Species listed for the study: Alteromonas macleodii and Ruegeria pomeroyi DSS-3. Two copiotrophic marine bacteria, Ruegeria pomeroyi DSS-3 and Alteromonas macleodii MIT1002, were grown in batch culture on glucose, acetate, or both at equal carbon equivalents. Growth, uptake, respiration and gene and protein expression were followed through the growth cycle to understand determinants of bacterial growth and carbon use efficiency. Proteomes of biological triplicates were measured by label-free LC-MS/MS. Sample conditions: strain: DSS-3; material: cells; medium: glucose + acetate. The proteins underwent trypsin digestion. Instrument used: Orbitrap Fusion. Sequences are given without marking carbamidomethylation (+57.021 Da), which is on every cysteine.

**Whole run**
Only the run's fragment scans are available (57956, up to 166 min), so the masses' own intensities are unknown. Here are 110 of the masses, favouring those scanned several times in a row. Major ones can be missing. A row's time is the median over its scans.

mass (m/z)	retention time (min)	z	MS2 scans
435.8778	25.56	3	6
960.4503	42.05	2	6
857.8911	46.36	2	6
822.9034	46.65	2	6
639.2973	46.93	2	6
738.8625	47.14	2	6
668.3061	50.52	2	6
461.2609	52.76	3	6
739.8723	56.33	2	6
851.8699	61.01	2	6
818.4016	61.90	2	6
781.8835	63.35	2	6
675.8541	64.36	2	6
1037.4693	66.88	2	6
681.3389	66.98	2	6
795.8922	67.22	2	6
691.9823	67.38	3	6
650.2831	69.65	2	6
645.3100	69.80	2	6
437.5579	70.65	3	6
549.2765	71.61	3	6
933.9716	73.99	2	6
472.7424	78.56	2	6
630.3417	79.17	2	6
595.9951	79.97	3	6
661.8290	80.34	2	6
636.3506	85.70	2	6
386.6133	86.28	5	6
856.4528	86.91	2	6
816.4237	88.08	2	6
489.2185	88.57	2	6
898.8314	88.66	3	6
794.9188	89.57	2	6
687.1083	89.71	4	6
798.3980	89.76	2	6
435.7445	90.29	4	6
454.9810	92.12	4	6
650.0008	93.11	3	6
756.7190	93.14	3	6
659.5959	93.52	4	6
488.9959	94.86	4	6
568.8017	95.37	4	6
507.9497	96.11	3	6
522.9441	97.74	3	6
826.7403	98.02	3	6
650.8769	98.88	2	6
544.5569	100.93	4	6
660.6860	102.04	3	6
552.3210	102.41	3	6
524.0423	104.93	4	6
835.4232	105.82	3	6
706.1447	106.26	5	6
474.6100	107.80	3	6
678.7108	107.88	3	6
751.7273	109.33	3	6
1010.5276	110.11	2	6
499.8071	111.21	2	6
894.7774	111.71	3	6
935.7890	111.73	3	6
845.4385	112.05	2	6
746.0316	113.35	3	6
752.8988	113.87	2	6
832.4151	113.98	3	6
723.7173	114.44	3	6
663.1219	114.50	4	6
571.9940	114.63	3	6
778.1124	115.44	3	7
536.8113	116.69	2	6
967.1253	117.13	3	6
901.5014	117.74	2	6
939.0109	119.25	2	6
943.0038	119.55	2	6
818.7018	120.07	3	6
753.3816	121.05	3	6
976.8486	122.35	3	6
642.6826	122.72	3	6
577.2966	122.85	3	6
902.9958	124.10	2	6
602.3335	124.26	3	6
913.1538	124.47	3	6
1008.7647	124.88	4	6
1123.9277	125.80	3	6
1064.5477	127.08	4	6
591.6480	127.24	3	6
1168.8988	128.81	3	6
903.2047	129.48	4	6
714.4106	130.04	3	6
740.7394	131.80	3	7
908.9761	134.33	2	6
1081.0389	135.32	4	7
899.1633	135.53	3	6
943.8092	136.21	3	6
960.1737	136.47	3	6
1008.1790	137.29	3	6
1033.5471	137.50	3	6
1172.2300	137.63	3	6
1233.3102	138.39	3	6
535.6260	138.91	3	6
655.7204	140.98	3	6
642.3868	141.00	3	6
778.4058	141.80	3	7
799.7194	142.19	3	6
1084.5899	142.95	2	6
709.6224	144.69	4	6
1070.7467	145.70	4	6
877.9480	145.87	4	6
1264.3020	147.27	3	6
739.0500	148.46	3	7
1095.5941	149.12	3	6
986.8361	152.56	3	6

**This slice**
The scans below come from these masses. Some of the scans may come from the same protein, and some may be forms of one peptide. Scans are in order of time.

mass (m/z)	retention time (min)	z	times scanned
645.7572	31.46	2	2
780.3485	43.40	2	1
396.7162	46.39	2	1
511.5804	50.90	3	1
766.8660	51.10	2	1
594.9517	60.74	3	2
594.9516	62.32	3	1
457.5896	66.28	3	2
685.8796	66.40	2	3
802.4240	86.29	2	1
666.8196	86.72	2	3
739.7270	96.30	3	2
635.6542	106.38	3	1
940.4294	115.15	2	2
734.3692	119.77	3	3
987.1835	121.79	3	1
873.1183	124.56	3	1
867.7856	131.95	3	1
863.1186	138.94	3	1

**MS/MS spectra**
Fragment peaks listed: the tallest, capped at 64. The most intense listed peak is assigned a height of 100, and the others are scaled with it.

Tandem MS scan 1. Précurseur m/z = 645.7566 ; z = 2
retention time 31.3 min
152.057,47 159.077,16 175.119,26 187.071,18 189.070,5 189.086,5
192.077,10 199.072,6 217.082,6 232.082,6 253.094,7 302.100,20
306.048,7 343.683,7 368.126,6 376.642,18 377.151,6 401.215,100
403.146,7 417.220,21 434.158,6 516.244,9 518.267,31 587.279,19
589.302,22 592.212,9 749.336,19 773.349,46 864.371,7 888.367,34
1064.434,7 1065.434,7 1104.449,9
Candidate peptides:
#1 ADDTDGEADPER [0.99]
Explained peaks: 159.077 = a_2; 175.119 = y_1; 187.071 = b_2; 189.086 = DT-CO internal; 199.072 = DT-H2O internal; 217.082 = DT internal; 302.100 = b_3; 401.215 = y_3; 403.146 = b_4; 516.244 = y_4; 587.279 = y_5; 773.349 = y_7; 888.367 = y_8; 1104.449 = y_10
Likely interfering peptide: MGSHDDHSAEDCATGQGR, charge 3, m/z 644.25; its peaks: 189.070 = b_2; 417.220 = y_4; 518.267 = y_5; 589.302 = y_6; 749.336 = y_7

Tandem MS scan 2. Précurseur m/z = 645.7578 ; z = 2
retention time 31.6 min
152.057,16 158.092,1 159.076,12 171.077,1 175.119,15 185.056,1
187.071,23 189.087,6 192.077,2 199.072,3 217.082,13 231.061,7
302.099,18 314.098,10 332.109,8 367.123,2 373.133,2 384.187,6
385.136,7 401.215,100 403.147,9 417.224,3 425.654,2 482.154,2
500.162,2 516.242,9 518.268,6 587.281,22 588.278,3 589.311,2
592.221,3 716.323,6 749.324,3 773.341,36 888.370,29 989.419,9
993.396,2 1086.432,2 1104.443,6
The same precursor as scan 1 and at about the same time. Recurring here: that scan's b_4, y_1, y_3, y_4, y_5, y_7, y_8 and y_10.
Candidate peptides:
#1 ADDTDGEADPER [0.99]
Explained peaks: 158.092 = y_1-NH3; 159.076 = a_2; 175.119 = y_1; 187.071 = b_2; 189.087 = DT-CO internal; 199.072 = DT-H2O internal; 217.082 = DT internal; 231.061 = DD internal; 302.099 = b_3; 314.098 = DDT-H2O internal; 332.109 = DDT internal; 373.133 = DGEA internal; 384.187 = y_3-NH3; 385.136 = b_4-H2O; 401.215 = y_3; 403.147 = b_4; 500.162 = b_5-H2O; 516.242 = y_4; 587.281 = y_5; 716.323 = y_6; 773.341 = y_7; 888.370 = y_8; 989.419 = y_9; 1086.432 = y_10-H2O; 1104.443 = y_10

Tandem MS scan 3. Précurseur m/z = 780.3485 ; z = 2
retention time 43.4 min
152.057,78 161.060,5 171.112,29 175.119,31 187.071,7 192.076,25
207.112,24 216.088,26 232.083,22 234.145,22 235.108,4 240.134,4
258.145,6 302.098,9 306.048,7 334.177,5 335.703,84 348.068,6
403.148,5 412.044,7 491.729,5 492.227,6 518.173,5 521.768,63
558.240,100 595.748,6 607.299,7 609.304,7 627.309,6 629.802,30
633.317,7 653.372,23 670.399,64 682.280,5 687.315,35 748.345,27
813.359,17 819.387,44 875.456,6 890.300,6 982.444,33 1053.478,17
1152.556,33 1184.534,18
Against scan 2, this peptide measures about 269.18 Da heavier. Recurring here: that scan's b_2, b_3, b_4 and y_1. Moved by the same mass: scan 2's y_3 to 670.399 (y_5 here).
Candidate peptides:
#1 ADDTDGEADPERIR [0.90]
Explained peaks: 175.119 = y_1; 187.071 = b_2; 302.098 = b_3; 403.148 = b_4; 518.173 = b_5; 521.768 = y_9++; 629.802 = y_11++; 653.372 = y_5-NH3; 670.399 = y_5; 687.315 = y_12++; 890.300 = b_9

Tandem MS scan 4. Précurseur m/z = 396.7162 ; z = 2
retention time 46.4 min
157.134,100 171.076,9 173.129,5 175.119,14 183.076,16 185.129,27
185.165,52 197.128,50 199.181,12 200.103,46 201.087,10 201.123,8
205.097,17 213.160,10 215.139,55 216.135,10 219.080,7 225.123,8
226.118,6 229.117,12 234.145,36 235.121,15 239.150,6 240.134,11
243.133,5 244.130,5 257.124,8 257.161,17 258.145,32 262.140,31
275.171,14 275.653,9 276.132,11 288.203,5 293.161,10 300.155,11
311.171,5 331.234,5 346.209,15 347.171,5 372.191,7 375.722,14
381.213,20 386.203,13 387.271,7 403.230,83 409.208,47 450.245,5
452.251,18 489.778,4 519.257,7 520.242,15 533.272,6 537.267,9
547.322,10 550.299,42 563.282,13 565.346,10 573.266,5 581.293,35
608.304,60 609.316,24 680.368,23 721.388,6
Candidate peptides:
#1 ALAQFDK [0.95]
Explained peaks: 157.134 = a_2; 185.129 = b_2; 244.130 = y_2-H2O; 262.140 = y_2; 347.171 = AQF internal; 409.208 = y_3; 519.257 = y_4-H2O; 520.242 = y_4-NH3; 537.267 = y_4; 608.304 = y_5; 721.388 = y_6

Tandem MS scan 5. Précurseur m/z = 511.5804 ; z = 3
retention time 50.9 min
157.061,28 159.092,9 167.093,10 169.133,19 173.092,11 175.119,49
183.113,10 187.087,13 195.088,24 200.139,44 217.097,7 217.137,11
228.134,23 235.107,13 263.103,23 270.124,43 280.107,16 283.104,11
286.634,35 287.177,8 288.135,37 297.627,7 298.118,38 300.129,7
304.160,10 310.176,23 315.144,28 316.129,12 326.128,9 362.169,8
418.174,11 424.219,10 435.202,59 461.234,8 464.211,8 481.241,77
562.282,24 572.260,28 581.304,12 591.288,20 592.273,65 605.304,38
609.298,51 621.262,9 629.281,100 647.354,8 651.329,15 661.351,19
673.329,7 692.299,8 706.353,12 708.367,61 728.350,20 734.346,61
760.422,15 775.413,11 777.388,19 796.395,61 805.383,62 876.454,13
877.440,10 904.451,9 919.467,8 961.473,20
Candidate peptides:
#1 LGRYDEAVGHMER [0.99]
Explained peaks: 175.119 = y_1; 228.134 = AVG internal; 286.634 = y_4++; 304.160 = y_2; 315.144 = y_5++; 326.128 = GHM internal; 418.174 = y_3-NH3; 435.202 = y_3; 481.241 = b_9++; 572.260 = y_4; 605.304 = b_5; 629.281 = y_5; 706.353 = a_6; 728.350 = y_6; 734.346 = b_6; 777.388 = a_7; 805.383 = b_7; 876.454 = a_8; 904.451 = b_8; 961.473 = b_9
Likely interfering peptide: FDVVTGEQK, charge 2, m/z 511.76; its peaks: 263.103 = b_2; 362.169 = b_3; 461.234 = y_4; 562.282 = y_5; 661.351 = y_6; 760.422 = y_7

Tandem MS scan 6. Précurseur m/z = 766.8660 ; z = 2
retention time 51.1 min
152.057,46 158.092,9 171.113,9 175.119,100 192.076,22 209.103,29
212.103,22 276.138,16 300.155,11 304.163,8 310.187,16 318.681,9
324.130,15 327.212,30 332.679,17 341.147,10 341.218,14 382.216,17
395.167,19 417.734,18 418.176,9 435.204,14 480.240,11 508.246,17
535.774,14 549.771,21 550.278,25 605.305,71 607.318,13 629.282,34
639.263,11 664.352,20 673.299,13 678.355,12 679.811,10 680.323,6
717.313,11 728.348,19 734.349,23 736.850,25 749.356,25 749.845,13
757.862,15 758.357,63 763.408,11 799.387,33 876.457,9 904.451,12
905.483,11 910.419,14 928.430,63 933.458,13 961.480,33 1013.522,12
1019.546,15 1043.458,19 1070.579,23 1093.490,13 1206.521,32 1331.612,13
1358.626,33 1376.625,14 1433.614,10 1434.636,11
Same neutral mass as scan 5, in a different charge state and at about the same time. Recurring here: scan 5's b_6, b_8, b_9, y_1, y_2, y_3, y_5 and y_6.
Candidate peptides:
#1 LGRYDEAVGHMER [0.99]
Explained peaks: 158.092 = y_1-NH3; 171.113 = b_2; 175.119 = y_1; 300.155 = EAV internal; 304.163 = y_2; 310.187 = b_3-NH3; 327.212 = b_3; 418.176 = y_3-NH3; 435.204 = y_3; 549.771 = b_10++; 605.305 = b_5; 629.282 = y_5; 673.299 = y_11-NH3++; 679.811 = b_12++; 728.348 = y_6; 734.349 = b_6; 757.862 = prec-H2O++; 758.357 = prec-NH3++; 799.387 = y_7; 876.457 = a_8; 904.451 = b_8; 910.419 = y_8-H2O; 928.430 = y_8; 961.480 = b_9; 1043.458 = y_9; 1206.521 = y_10; 1358.626 = b_12

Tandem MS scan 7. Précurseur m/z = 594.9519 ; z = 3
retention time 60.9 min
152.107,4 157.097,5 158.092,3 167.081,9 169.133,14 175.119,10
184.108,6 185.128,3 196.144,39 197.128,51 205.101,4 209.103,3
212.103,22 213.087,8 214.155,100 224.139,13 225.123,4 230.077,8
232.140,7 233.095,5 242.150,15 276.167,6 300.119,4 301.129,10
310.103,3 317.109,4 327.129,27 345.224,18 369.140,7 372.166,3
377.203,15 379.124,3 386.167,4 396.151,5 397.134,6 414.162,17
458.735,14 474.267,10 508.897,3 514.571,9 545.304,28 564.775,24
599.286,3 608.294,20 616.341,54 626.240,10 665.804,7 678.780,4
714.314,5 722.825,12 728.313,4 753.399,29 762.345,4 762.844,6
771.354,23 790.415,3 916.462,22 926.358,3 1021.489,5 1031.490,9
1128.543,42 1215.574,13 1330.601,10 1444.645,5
Candidate peptides:
#1 QIPNDSPDYHAAELGR [0.99]
Explained peaks: 158.092 = y_1-NH3; 175.119 = y_1; 184.108 = PN-CO internal; 209.103 = HA internal; 212.103 = PN internal; 213.087 = PD internal; 214.155 = a_2; 224.139 = b_2-H2O; 225.123 = b_2-NH3; 230.077 = ND internal; 232.140 = y_2; 242.150 = b_2; 300.119 = DSP internal; 301.129 = YH internal; 317.109 = NDS internal; 327.129 = PND internal; 345.224 = y_3; 372.166 = YHA internal; 377.203 = y_7++; 414.162 = PNDS internal; 458.735 = y_8++; 474.267 = y_4; 514.571 = y_14+++; 545.304 = y_5; 564.775 = y_10++; 599.286 = y_11-H2O++; 608.294 = y_11++; 616.341 = y_6; 626.240 = PNDSPD internal; 665.804 = y_12++; 714.314 = y_13-NH3++; 722.825 = y_13++; 753.399 = y_7; 762.345 = y_14-H2O++; 762.844 = y_14-NH3++; 771.354 = y_14++; 916.462 = y_8; 1031.490 = y_9; 1128.543 = y_10; 1215.574 = y_11; 1330.601 = y_12; 1444.645 = y_13

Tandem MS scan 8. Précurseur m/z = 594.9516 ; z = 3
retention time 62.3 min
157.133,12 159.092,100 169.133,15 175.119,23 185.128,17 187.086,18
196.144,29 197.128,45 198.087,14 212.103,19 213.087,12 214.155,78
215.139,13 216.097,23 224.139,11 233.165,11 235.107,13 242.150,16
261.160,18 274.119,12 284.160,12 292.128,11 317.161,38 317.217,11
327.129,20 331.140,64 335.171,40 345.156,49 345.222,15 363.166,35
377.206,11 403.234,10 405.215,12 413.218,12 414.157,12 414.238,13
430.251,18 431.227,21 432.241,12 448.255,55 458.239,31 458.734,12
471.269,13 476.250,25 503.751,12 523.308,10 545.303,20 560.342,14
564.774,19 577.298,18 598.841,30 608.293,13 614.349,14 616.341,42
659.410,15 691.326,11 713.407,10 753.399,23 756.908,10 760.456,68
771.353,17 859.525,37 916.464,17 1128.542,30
The same precursor as scan 7. Shared peaks include scan 7's y_7, y_7++, y_8, y_8++, y_10, y_10++, y_11++ and y_14++.
Candidate peptides:
#1 QIPNDSPDYHAAELGR [0.99]
Explained peaks: 175.119 = y_1; 214.155 = a_2; 224.139 = b_2-H2O; 242.150 = b_2; 327.129 = PND internal; 345.222 = y_3; 377.206 = y_7++; 458.734 = y_8++; 545.303 = y_5; 564.774 = y_10++; 608.293 = y_11++; 616.341 = y_6; 753.399 = y_7; 771.353 = y_14++; 916.464 = y_8; 1128.542 = y_10
Likely interfering peptide: SGWVTVKDAVK, charge 2, m/z 595.33; its peaks: 317.217 = y_3; 331.140 = b_3; 560.342 = y_5; 659.410 = y_6; 760.456 = y_7; 859.525 = y_8

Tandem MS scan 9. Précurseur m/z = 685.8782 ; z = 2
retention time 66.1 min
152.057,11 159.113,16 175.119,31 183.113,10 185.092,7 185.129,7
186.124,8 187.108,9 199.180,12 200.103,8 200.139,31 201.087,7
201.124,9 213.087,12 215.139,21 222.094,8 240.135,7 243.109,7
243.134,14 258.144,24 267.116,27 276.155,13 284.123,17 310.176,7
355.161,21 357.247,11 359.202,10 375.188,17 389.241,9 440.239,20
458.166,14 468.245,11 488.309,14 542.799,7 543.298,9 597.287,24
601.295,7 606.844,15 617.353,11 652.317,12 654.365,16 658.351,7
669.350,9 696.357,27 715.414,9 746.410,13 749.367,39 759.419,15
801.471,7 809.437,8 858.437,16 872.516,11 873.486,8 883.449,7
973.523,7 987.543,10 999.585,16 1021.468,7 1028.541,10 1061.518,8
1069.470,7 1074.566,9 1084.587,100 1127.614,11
Candidate peptides:
#1 SAKPDAAIEVLEK [0.99]
Explained peaks: 258.144 = y_2-H2O; 276.155 = y_2; 284.123 = PDA internal; 355.161 = PDAA internal; 389.241 = y_3; 468.245 = PDAAI internal; 488.309 = y_4; 542.799 = y_10++; 543.298 = y_10++ isotope; 597.287 = PDAAIE internal; 606.844 = y_11++; 617.353 = y_5; 801.471 = y_7; 872.516 = y_8; 883.449 = b_9; 987.543 = y_9; 1084.587 = y_10

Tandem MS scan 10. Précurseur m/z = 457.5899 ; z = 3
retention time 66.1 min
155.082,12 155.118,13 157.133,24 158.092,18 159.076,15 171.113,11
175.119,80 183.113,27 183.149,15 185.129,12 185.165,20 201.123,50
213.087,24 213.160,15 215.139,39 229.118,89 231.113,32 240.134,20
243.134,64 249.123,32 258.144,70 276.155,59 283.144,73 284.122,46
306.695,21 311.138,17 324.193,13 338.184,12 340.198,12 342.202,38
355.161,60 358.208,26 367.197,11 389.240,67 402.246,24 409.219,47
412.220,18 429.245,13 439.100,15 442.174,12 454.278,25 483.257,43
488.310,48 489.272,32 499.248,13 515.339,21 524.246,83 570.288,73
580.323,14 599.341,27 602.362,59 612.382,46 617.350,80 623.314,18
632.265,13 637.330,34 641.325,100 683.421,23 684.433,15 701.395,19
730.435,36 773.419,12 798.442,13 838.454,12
Same neutral mass as scan 9, in a different charge state and at about the same time. The peaks in common include that scan's y_2, y_3, y_4 and y_5.
Candidate peptides:
#1 SAKPDAAIEVLEK [0.99]
Explained peaks: 159.076 = b_2; 258.144 = y_2-H2O; 276.155 = y_2; 284.122 = PDA internal; 324.193 = IEV-H2O internal; 342.202 = IEV internal; 355.161 = PDAA internal; 367.197 = b_4-NH3; 389.240 = y_3; 412.220 = AKPD internal; 488.310 = y_4; 499.248 = b_5; 570.288 = b_6; 599.341 = y_5-H2O; 617.350 = y_5; 623.314 = b_7-H2O; 641.325 = b_7; 730.435 = y_6

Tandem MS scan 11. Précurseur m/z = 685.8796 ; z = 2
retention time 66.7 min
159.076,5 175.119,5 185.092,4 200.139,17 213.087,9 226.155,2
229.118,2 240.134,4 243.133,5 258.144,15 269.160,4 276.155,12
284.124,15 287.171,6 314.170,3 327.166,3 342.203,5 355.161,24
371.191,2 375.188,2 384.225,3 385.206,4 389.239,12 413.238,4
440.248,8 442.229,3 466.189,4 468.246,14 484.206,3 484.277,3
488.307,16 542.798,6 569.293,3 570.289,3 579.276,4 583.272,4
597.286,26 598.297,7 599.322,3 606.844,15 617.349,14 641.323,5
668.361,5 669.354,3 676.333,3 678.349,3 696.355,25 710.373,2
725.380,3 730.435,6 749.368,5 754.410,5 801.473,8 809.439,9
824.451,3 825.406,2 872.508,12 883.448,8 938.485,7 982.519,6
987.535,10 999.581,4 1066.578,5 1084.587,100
The same precursor as scan 9. The peaks in common include that scan's y_4, y_5, y_7, y_8, y_9, y_10, y_10++ and y_11++.
Candidate peptides:
#1 SAKPDAAIEVLEK [0.99]
Explained peaks: 159.076 = b_2; 185.092 = PD-CO internal; 200.139 = AK internal; 213.087 = PD internal; 226.155 = KP internal; 229.118 = EV internal; 243.133 = IE internal; 258.144 = y_2-H2O; 269.160 = b_3-H2O; 276.155 = y_2; 284.124 = PDA internal; 287.171 = b_3; 314.170 = AIE internal; 342.203 = IEV internal; 355.161 = PDAA internal; 371.191 = DAAI internal; 384.225 = b_4; 385.206 = AAIE internal; 389.239 = y_3; 413.238 = AIEV internal; 442.229 = b_9++; 468.246 = PDAAI internal; 488.307 = y_4; 542.798 = y_10++; 570.289 = b_6; 597.286 = PDAAIE internal; 606.844 = y_11++; 617.349 = y_5; 641.323 = b_7; 730.435 = y_6; 754.410 = b_8; 801.473 = y_7; 872.508 = y_8; 883.448 = b_9; 982.519 = b_10; 987.535 = y_9; 1066.578 = y_10-H2O; 1084.587 = y_10

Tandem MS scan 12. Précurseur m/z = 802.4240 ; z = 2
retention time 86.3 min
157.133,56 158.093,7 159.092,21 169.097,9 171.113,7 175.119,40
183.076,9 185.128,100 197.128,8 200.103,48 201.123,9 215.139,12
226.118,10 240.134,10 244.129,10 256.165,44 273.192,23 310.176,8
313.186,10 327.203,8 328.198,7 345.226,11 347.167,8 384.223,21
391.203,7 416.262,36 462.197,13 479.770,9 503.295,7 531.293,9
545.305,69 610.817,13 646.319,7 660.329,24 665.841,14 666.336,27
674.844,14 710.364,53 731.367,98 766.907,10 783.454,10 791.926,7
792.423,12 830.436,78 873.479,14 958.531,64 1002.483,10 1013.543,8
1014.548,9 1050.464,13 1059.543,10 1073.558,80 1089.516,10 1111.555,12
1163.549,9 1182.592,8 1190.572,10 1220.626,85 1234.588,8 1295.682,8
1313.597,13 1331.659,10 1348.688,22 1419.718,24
Compared with scan 4, the neutral mass is about 811.42 Da heavier. Recurring here: that scan's b_2. Moved by the same mass: scan 4's y_2 to 1073.558 (y_10 here), y_3 to 1220.626 (y_11 here), y_4 to 1348.688 (y_12 here), y_5 to 1419.718 (y_13 here).
Candidate peptides:
#1 ALAQFDKVADEAGLR [0.99]
Explained peaks: 157.133 = a_2; 158.093 = y_1-NH3; 171.113 = VA internal; 175.119 = y_1; 185.128 = b_2; 200.103 = AQ internal; 244.129 = DK internal; 256.165 = b_3; 313.186 = LAQ internal; 328.198 = y_3-NH3; 345.226 = y_3; 384.223 = b_4; 416.262 = y_4; 462.197 = AQFD internal; 479.770 = y_9++; 503.295 = a_5; 531.293 = b_5; 545.305 = y_5; 610.817 = y_11++; 646.319 = b_6; 660.329 = y_6; 665.841 = y_12-H2O++; 666.336 = y_12-NH3++; 674.844 = y_12++; 710.364 = y_13++; 731.367 = y_7; 766.907 = y_14++; 830.436 = y_8; 873.479 = b_8; 958.531 = y_9; 1059.543 = b_10; 1073.558 = y_10; 1220.626 = y_11; 1331.659 = y_12-NH3; 1348.688 = y_12; 1419.718 = y_13

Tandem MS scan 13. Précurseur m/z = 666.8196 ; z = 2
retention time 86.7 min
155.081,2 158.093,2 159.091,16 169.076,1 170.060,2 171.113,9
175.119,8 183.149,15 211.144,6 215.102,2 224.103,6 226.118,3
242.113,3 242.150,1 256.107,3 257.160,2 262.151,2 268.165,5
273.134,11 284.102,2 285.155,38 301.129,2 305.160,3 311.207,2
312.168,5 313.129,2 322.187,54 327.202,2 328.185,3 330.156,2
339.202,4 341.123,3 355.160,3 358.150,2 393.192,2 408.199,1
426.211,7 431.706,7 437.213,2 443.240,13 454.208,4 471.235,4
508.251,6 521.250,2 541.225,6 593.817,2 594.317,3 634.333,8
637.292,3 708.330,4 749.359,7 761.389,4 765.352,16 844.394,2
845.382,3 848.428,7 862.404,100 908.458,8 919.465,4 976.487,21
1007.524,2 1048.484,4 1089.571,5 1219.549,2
Candidate peptides:
#1 LGNWPGAEADFR [0.99]
Explained peaks: 155.081 = PG internal; 158.093 = y_1-NH3; 159.091 = immonium W; 171.113 = b_2; 175.119 = y_1; 226.118 = PGA internal; 257.160 = a_3; 273.134 = NW-CO internal; 285.155 = b_3; 301.129 = NW internal; 305.160 = y_2-NH3; 322.187 = y_2; 355.160 = PGAE internal; 358.150 = GNW internal; 431.706 = y_8++; 437.213 = y_3; 443.240 = a_4; 454.208 = b_4-NH3; 471.235 = b_4; 508.251 = y_4; 541.225 = PGAEAD internal; 637.292 = y_5; 708.330 = y_6; 765.352 = y_7; 844.394 = y_8-H2O; 845.382 = y_8-NH3; 862.404 = y_8; 1048.484 = y_9; 1219.549 = y_11
Likely interfering peptide: GSPLGAVDLQMSR, charge 2, m/z 665.84; its peaks: 242.113 = b_3; 262.151 = y_2; 393.192 = y_3; 521.250 = y_4; 634.333 = y_5; 749.359 = y_6; 848.428 = y_7; 919.465 = y_8; 976.487 = y_9; 1089.571 = y_10

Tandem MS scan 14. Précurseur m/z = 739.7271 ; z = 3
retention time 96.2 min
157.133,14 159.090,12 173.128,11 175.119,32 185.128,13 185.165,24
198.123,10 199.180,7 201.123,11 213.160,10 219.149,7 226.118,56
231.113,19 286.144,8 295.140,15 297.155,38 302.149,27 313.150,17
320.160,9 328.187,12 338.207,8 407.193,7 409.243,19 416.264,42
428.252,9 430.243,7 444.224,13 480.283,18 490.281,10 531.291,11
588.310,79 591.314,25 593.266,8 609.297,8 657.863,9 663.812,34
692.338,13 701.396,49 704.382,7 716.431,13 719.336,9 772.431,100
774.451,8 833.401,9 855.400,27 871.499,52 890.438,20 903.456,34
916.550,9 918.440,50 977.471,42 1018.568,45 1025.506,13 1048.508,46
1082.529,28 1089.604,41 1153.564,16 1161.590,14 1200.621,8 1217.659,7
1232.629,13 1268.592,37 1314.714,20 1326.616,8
Candidate peptides:
#1 LAKDYPSQPQAFVALGDLQR [0.99]
Explained peaks: 157.133 = a_2; 175.119 = y_1; 185.128 = b_2; 198.123 = QP-CO internal; 226.118 = QP internal; 286.144 = y_5-NH3++; 295.140 = PSQ-H2O internal; 297.155 = PQA internal; 313.150 = PSQ internal; 407.193 = KDY internal; 416.264 = y_3; 428.252 = b_4; 444.224 = PQAF internal; 531.291 = y_4; 588.310 = y_5; 591.314 = b_5; 609.297 = PSQPQA internal; 657.863 = y_12++; 701.396 = y_6; 772.431 = y_7; 871.499 = y_8; 903.456 = b_8; 1018.568 = y_9; 1089.604 = y_10; 1217.659 = y_11; 1314.714 = y_12

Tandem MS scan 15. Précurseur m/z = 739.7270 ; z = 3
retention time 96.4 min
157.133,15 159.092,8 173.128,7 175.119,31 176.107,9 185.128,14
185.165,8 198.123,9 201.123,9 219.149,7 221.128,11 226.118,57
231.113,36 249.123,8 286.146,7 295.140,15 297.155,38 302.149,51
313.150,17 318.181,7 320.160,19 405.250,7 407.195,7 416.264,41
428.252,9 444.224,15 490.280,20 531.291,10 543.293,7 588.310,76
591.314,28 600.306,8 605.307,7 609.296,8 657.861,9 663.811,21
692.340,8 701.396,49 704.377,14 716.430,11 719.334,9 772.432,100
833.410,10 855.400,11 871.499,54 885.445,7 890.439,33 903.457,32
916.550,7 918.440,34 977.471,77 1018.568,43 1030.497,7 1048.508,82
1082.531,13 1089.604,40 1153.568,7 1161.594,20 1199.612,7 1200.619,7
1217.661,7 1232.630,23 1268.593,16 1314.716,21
The same precursor as scan 14 and at about the same time. Recurring here: that scan's y_6, y_7, y_8, y_9, y_10, y_11, y_12 and y_12++.
Candidate peptides:
#1 LAKDYPSQPQAFVALGDLQR [0.99]
Explained peaks: 157.133 = a_2; 175.119 = y_1; 185.128 = b_2; 198.123 = QP-CO internal; 226.118 = QP internal; 295.140 = PSQ-H2O internal; 297.155 = PQA internal; 313.150 = PSQ internal; 318.181 = AFV internal; 407.195 = KDY internal; 416.264 = y_3; 428.252 = b_4; 444.224 = PQAF internal; 531.291 = y_4; 543.293 = PQAFV internal; 588.310 = y_5; 591.314 = b_5; 600.306 = b_11++; 609.296 = PSQPQA internal; 657.861 = y_12++; 701.396 = y_6; 772.432 = y_7; 871.499 = y_8; 885.445 = b_8-H2O; 903.457 = b_8; 1018.568 = y_9; 1089.604 = y_10; 1199.612 = b_11; 1200.619 = b_11 isotope; 1217.661 = y_11; 1314.716 = y_12

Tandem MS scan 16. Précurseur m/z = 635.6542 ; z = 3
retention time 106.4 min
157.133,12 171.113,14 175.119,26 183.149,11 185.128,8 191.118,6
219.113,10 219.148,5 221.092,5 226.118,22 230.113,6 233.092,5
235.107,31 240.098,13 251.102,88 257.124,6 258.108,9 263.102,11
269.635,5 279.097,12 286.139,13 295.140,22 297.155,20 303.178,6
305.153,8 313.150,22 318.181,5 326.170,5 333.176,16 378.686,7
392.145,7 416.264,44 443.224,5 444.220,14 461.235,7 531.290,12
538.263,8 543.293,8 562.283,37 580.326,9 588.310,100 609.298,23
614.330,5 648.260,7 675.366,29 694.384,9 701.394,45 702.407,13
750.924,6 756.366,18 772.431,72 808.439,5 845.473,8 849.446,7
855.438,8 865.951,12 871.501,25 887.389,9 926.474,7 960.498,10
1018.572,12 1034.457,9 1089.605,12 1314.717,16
Against scan 15, the neutral mass is about 312.22 Da lighter. Recurring here: scan 15's y_4, y_5, y_6, y_7, y_8, y_9, y_10 and y_12. Shifted by that mass: scan 15's b_5 to 279.097 (b_2 here), b_11 to 887.389 (b_8 here).
Candidate peptides:
#1 DYPSQPQAFVALGDLQR [0.99]
Explained peaks: 157.133 = AL-CO internal; 171.113 = VA internal; 175.119 = y_1; 185.128 = AL internal; 191.118 = AF-CO internal; 219.113 = AF internal; 226.118 = QP internal; 251.102 = a_2; 279.097 = b_2; 286.139 = LGD internal; 295.140 = PSQ-H2O internal; 297.155 = PQA internal; 303.178 = y_2; 313.150 = PSQ internal; 318.181 = AFV internal; 416.264 = y_3; 531.290 = y_4; 538.263 = PSQPQ internal; 543.293 = PQAFV internal; 588.310 = y_5; 609.298 = PSQPQA internal; 614.330 = PQAFVA internal; 701.394 = y_6; 772.431 = y_7; 871.501 = y_8; 887.389 = b_8; 1018.572 = y_9; 1034.457 = b_9; 1089.605 = y_10; 1314.717 = y_12
Likely interfering peptide: DFEQQYMDGLITQGEK, charge 3, m/z 634.63; its peaks: 263.102 = b_2; 333.176 = y_3; 392.145 = b_3; 461.235 = y_4; 562.283 = y_5; 648.260 = b_5; 675.366 = y_6; 845.473 = y_8; 960.498 = y_9

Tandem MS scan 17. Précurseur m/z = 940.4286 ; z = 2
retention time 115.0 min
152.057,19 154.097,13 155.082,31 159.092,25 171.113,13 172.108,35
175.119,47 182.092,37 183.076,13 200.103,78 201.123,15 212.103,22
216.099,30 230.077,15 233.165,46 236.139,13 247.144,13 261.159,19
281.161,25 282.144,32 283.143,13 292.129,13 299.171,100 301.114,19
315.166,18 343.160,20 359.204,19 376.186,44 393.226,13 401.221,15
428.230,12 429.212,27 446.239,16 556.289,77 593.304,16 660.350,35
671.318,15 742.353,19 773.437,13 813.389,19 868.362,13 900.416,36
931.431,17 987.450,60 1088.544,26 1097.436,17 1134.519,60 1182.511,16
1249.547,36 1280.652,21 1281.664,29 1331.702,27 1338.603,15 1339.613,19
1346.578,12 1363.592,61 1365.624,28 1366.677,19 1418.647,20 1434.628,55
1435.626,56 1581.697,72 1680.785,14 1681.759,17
Candidate peptides:
#1 QAVFANDFSSAADYFAR [0.90]
Explained peaks: 171.113 = AV internal; 172.108 = a_2; 175.119 = y_1; 182.092 = b_2-H2O; 183.076 = b_2-NH3; 200.103 = b_2; 230.077 = ND internal; 247.144 = VF internal; 281.161 = b_3-H2O; 282.144 = b_3-NH3; 299.171 = b_3; 301.114 = AND internal; 393.226 = y_3; 428.230 = b_4-H2O; 429.212 = b_4-NH3; 446.239 = b_4; 556.289 = y_4; 671.318 = y_5; 742.353 = y_6; 813.389 = y_7; 900.416 = y_8; 931.431 = prec-H2O++; 987.450 = y_9; 1134.519 = y_10; 1249.547 = y_11; 1363.592 = y_12; 1434.628 = y_13; 1435.626 = y_13 isotope; 1581.697 = y_14

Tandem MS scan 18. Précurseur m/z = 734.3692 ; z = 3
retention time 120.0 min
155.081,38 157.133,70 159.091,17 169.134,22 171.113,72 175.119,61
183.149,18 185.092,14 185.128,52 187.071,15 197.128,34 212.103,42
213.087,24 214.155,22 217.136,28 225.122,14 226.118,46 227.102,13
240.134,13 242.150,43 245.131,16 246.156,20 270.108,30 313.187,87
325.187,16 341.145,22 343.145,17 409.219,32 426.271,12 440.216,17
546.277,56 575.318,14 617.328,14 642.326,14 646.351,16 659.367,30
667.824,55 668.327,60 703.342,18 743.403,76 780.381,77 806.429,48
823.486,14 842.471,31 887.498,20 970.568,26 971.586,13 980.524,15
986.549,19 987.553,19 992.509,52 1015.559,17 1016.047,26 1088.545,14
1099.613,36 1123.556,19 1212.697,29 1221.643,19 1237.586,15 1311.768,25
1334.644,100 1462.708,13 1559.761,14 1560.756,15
Candidate peptides:
#1 ALQLTDPGAPNMWFLHYAR [0.99]
Explained peaks: 155.081 = PG internal; 157.133 = a_2; 159.091 = immonium W; 175.119 = y_1; 185.092 = DP-CO internal; 185.128 = b_2; 212.103 = PN internal; 213.087 = DP internal; 214.155 = LQ-CO internal; 226.118 = PGA internal; 242.150 = LQ internal; 246.156 = y_2; 270.108 = DPG internal; 313.187 = b_3; 341.145 = DPGA internal; 343.145 = PNM internal; 409.219 = y_3; 426.271 = b_4; 546.277 = y_4; 659.367 = y_5; 667.824 = y_10++; 668.327 = y_10++ isotope; 703.342 = y_11++; 780.381 = y_13++; 806.429 = y_6; 992.509 = y_7; 1123.556 = y_8; 1237.586 = y_9; 1334.644 = y_10; 1462.708 = y_12; 1559.761 = y_13; 1560.756 = y_13 isotope

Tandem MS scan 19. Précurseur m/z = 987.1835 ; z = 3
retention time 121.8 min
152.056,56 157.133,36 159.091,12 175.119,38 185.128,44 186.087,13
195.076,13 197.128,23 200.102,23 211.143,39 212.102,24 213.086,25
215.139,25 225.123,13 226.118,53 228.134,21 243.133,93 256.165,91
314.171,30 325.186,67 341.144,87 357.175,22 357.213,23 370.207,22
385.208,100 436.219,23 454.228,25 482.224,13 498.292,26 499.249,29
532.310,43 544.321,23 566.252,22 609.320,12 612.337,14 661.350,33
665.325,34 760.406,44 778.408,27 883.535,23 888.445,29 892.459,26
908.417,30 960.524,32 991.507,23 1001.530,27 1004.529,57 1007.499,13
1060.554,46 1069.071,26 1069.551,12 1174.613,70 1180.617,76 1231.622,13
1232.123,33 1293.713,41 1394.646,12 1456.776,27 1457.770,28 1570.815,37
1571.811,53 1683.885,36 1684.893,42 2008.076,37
Candidate peptides:
#1 AALELNPDQPQVLNYLGYSLVEKQEK [0.98]
Explained peaks: 256.165 = b_3; 314.171 = ALE internal; 325.186 = LNP internal; 341.144 = PDQ internal; 357.175 = ELN internal; 357.213 = a_4; 385.208 = b_4; 454.228 = ELNP internal; 498.292 = b_5; 532.310 = y_4; 612.337 = b_6; 661.350 = y_5; 665.325 = PDQPQV internal; 760.406 = y_6; 960.524 = y_8; 1004.529 = y_17++; 1174.613 = y_20++; 1180.617 = y_10; 1231.622 = y_21++; 1232.123 = y_21++ isotope; 1293.713 = y_11; 1456.776 = y_12; 1457.770 = y_12 isotope; 1570.815 = y_13; 1571.811 = y_13 isotope; 1683.885 = y_14; 1684.893 = y_14 isotope; 2008.076 = y_17

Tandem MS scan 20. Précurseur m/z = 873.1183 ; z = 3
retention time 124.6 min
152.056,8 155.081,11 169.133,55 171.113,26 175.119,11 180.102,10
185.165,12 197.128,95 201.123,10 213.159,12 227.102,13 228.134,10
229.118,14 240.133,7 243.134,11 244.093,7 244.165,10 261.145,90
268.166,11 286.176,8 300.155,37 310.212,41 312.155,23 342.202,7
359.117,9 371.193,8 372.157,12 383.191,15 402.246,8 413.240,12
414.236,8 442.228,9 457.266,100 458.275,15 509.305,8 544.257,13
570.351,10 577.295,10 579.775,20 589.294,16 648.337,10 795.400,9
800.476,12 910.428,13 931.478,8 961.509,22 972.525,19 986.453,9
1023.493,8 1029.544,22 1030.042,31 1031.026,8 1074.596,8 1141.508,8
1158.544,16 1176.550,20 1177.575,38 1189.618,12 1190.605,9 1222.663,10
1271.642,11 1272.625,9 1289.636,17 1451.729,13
Candidate peptides:
#1 AVELM[+15.9949]PVDPVVNDHLGDVLWAVGR [0.90]
Explained peaks: 171.113 = b_2; 175.119 = y_1; 300.155 = b_3; 402.246 = y_4; 413.240 = b_4; 800.476 = y_7; 931.478 = y_17++; 972.525 = y_9; 1029.544 = y_19++; 1030.042 = y_19++ isotope; 1222.663 = y_11; 1451.729 = y_13
Likely interfering peptide: DLAAALDLPEGVYQLR, charge 2, m/z 872.47; its peaks: 229.118 = b_2; 371.193 = b_4; 442.228 = b_5; 961.509 = y_8; 1074.596 = y_9; 1189.618 = y_10

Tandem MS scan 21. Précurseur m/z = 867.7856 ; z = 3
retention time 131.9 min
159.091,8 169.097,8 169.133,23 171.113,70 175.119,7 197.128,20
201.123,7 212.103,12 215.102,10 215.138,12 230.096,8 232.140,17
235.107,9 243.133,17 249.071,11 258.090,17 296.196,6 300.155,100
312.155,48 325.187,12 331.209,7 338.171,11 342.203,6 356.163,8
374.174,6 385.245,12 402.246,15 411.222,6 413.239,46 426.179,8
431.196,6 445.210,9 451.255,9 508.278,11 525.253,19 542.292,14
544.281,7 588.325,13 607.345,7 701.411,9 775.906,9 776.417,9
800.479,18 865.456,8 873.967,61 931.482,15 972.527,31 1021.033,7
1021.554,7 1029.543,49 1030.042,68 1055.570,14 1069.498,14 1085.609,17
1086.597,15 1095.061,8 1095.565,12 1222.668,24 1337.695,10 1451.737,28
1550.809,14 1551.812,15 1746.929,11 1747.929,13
Compared with scan 20, this peptide measures about 16.00 Da lighter. Shared peaks include that scan's y_1, y_4, y_7, y_9, y_11, y_13, y_17++ and y_19++.
Candidate peptides:
#1 AVELMPVDPVVNDHLGDVLWAVGR [0.99]
Explained peaks: 159.091 = immonium W; 169.133 = PV-CO internal; 171.113 = b_2; 175.119 = y_1; 197.128 = PV internal; 215.102 = VD internal; 215.138 = EL-CO internal; 232.140 = y_2; 243.133 = EL internal; 296.196 = PVV internal; 300.155 = b_3; 312.155 = PVD internal; 331.209 = y_3; 342.203 = VEL internal; 356.163 = ELM-H2O internal; 374.174 = ELM internal; 385.245 = a_4; 402.246 = y_4; 411.222 = VDPV internal; 413.239 = b_4; 508.278 = PVDPV internal; 544.281 = b_5; 588.325 = y_5; 607.345 = PVDPVV internal; 701.411 = y_6; 775.906 = y_14++; 800.479 = y_7; 865.456 = y_16-NH3++; 873.967 = y_16++; 931.482 = y_17++; 972.527 = y_9; 1021.033 = y_19-NH3++; 1029.543 = y_19++; 1030.042 = y_19++ isotope; 1085.609 = y_10; 1095.061 = y_20++; 1095.565 = y_20++ isotope; 1222.668 = y_11; 1337.695 = y_12; 1451.737 = y_13; 1550.809 = y_14; 1551.812 = y_14 isotope; 1746.929 = y_16; 1747.929 = y_16 isotope

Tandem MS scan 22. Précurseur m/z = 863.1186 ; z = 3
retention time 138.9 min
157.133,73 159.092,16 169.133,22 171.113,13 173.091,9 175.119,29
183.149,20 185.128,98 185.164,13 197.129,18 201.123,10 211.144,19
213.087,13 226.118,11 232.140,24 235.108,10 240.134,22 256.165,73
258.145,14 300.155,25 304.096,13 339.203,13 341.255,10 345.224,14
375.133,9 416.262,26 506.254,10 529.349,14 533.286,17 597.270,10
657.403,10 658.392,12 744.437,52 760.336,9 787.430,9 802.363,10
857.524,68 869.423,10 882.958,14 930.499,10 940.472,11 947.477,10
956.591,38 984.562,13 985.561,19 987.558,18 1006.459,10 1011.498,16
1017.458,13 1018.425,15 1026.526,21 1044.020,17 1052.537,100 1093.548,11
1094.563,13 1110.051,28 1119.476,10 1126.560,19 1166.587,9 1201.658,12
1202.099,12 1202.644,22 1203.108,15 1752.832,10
Candidate peptides:
#1 ALAIDPQNPALMENMVLSQLALGR with a sodium ion in place of a proton (+21.982 Da) (unlocalised) [0.90]
Explained peaks: 157.133 = a_2; 171.113 = LG internal; 175.119 = y_1; 185.128 = b_2; 201.123 = LS internal; 213.087 = DP internal; 226.118 = PQ internal; 232.140 = y_2; 256.165 = b_3; 300.155 = AID internal; 345.224 = y_3; 416.262 = y_4; 529.349 = y_5; 657.403 = y_6; 744.437 = y_7; 857.524 = y_8; 882.958 = y_16++; 956.591 = y_9; 1044.020 = y_19-NH3++; 1052.537 = y_19++; 1110.051 = y_20++; 1166.587 = y_21++; 1201.658 = y_11; 1202.099 = y_22++

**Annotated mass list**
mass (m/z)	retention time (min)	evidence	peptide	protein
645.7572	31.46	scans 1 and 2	ADDTDGEADPER	TPR domain protein (Q5LX99)
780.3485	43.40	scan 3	ADDTDGEADPERIR	TPR domain protein (Q5LX99)
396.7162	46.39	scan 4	ALAQFDK	TPR domain protein (Q5LX99)
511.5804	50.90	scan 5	LGRYDEAVGHMER	TPR domain protein (Q5LX99)
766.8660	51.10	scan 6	LGRYDEAVGHMER	TPR domain protein (Q5LX99)
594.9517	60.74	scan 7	QIPNDSPDYHAAELGR	TPR domain protein (Q5LX99)
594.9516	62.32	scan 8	QIPNDSPDYHAAELGR	TPR domain protein (Q5LX99)
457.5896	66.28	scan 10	SAKPDAAIEVLEK	TPR domain protein (Q5LX99)
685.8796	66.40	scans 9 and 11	SAKPDAAIEVLEK	TPR domain protein (Q5LX99)
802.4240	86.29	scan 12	ALAQFDKVADEAGLR	TPR domain protein (Q5LX99)
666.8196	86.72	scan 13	LGNWPGAEADFR	TPR domain protein (Q5LX99)
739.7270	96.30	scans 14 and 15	LAKDYPSQPQAFVALGDLQR	TPR domain protein (Q5LX99)
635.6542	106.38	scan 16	DYPSQPQAFVALGDLQR	TPR domain protein (Q5LX99)
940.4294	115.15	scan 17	QAVFANDFSSAADYFAR	TPR domain protein (Q5LX99)
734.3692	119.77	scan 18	ALQLTDPGAPNMWFLHYAR	TPR domain protein (Q5LX99)
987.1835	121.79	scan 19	AALELNPDQPQVLNYLGYSLVEKQEK	TPR domain protein (Q5LX99)
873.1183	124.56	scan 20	AVELM[+15.9949]PVDPVVNDHLGDVLWAVGR	TPR domain protein (Q5LX99)
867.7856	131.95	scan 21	AVELMPVDPVVNDHLGDVLWAVGR	TPR domain protein (Q5LX99)
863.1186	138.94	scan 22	ALAIDPQNPALMENMVLSQLALGR and a sodium ion in place of a proton (+21.982 Da), position not fixed by the fragments	TPR domain protein (Q5LX99)

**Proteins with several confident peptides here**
- Scans 1, 2, 3, 4, 5, 6, 7, 8, 9, 10, 11, 12, 13, 14, 15, 16, 17, 18, 19, 20, 21 and 22: 15 peptides of TPR domain protein (SPO0317, Q5LX99). These scans cover residues 77-117, 187-201, 357-372, 379-411, 426-444, 451-488, 520-556 and 573-586 of its 611 residues.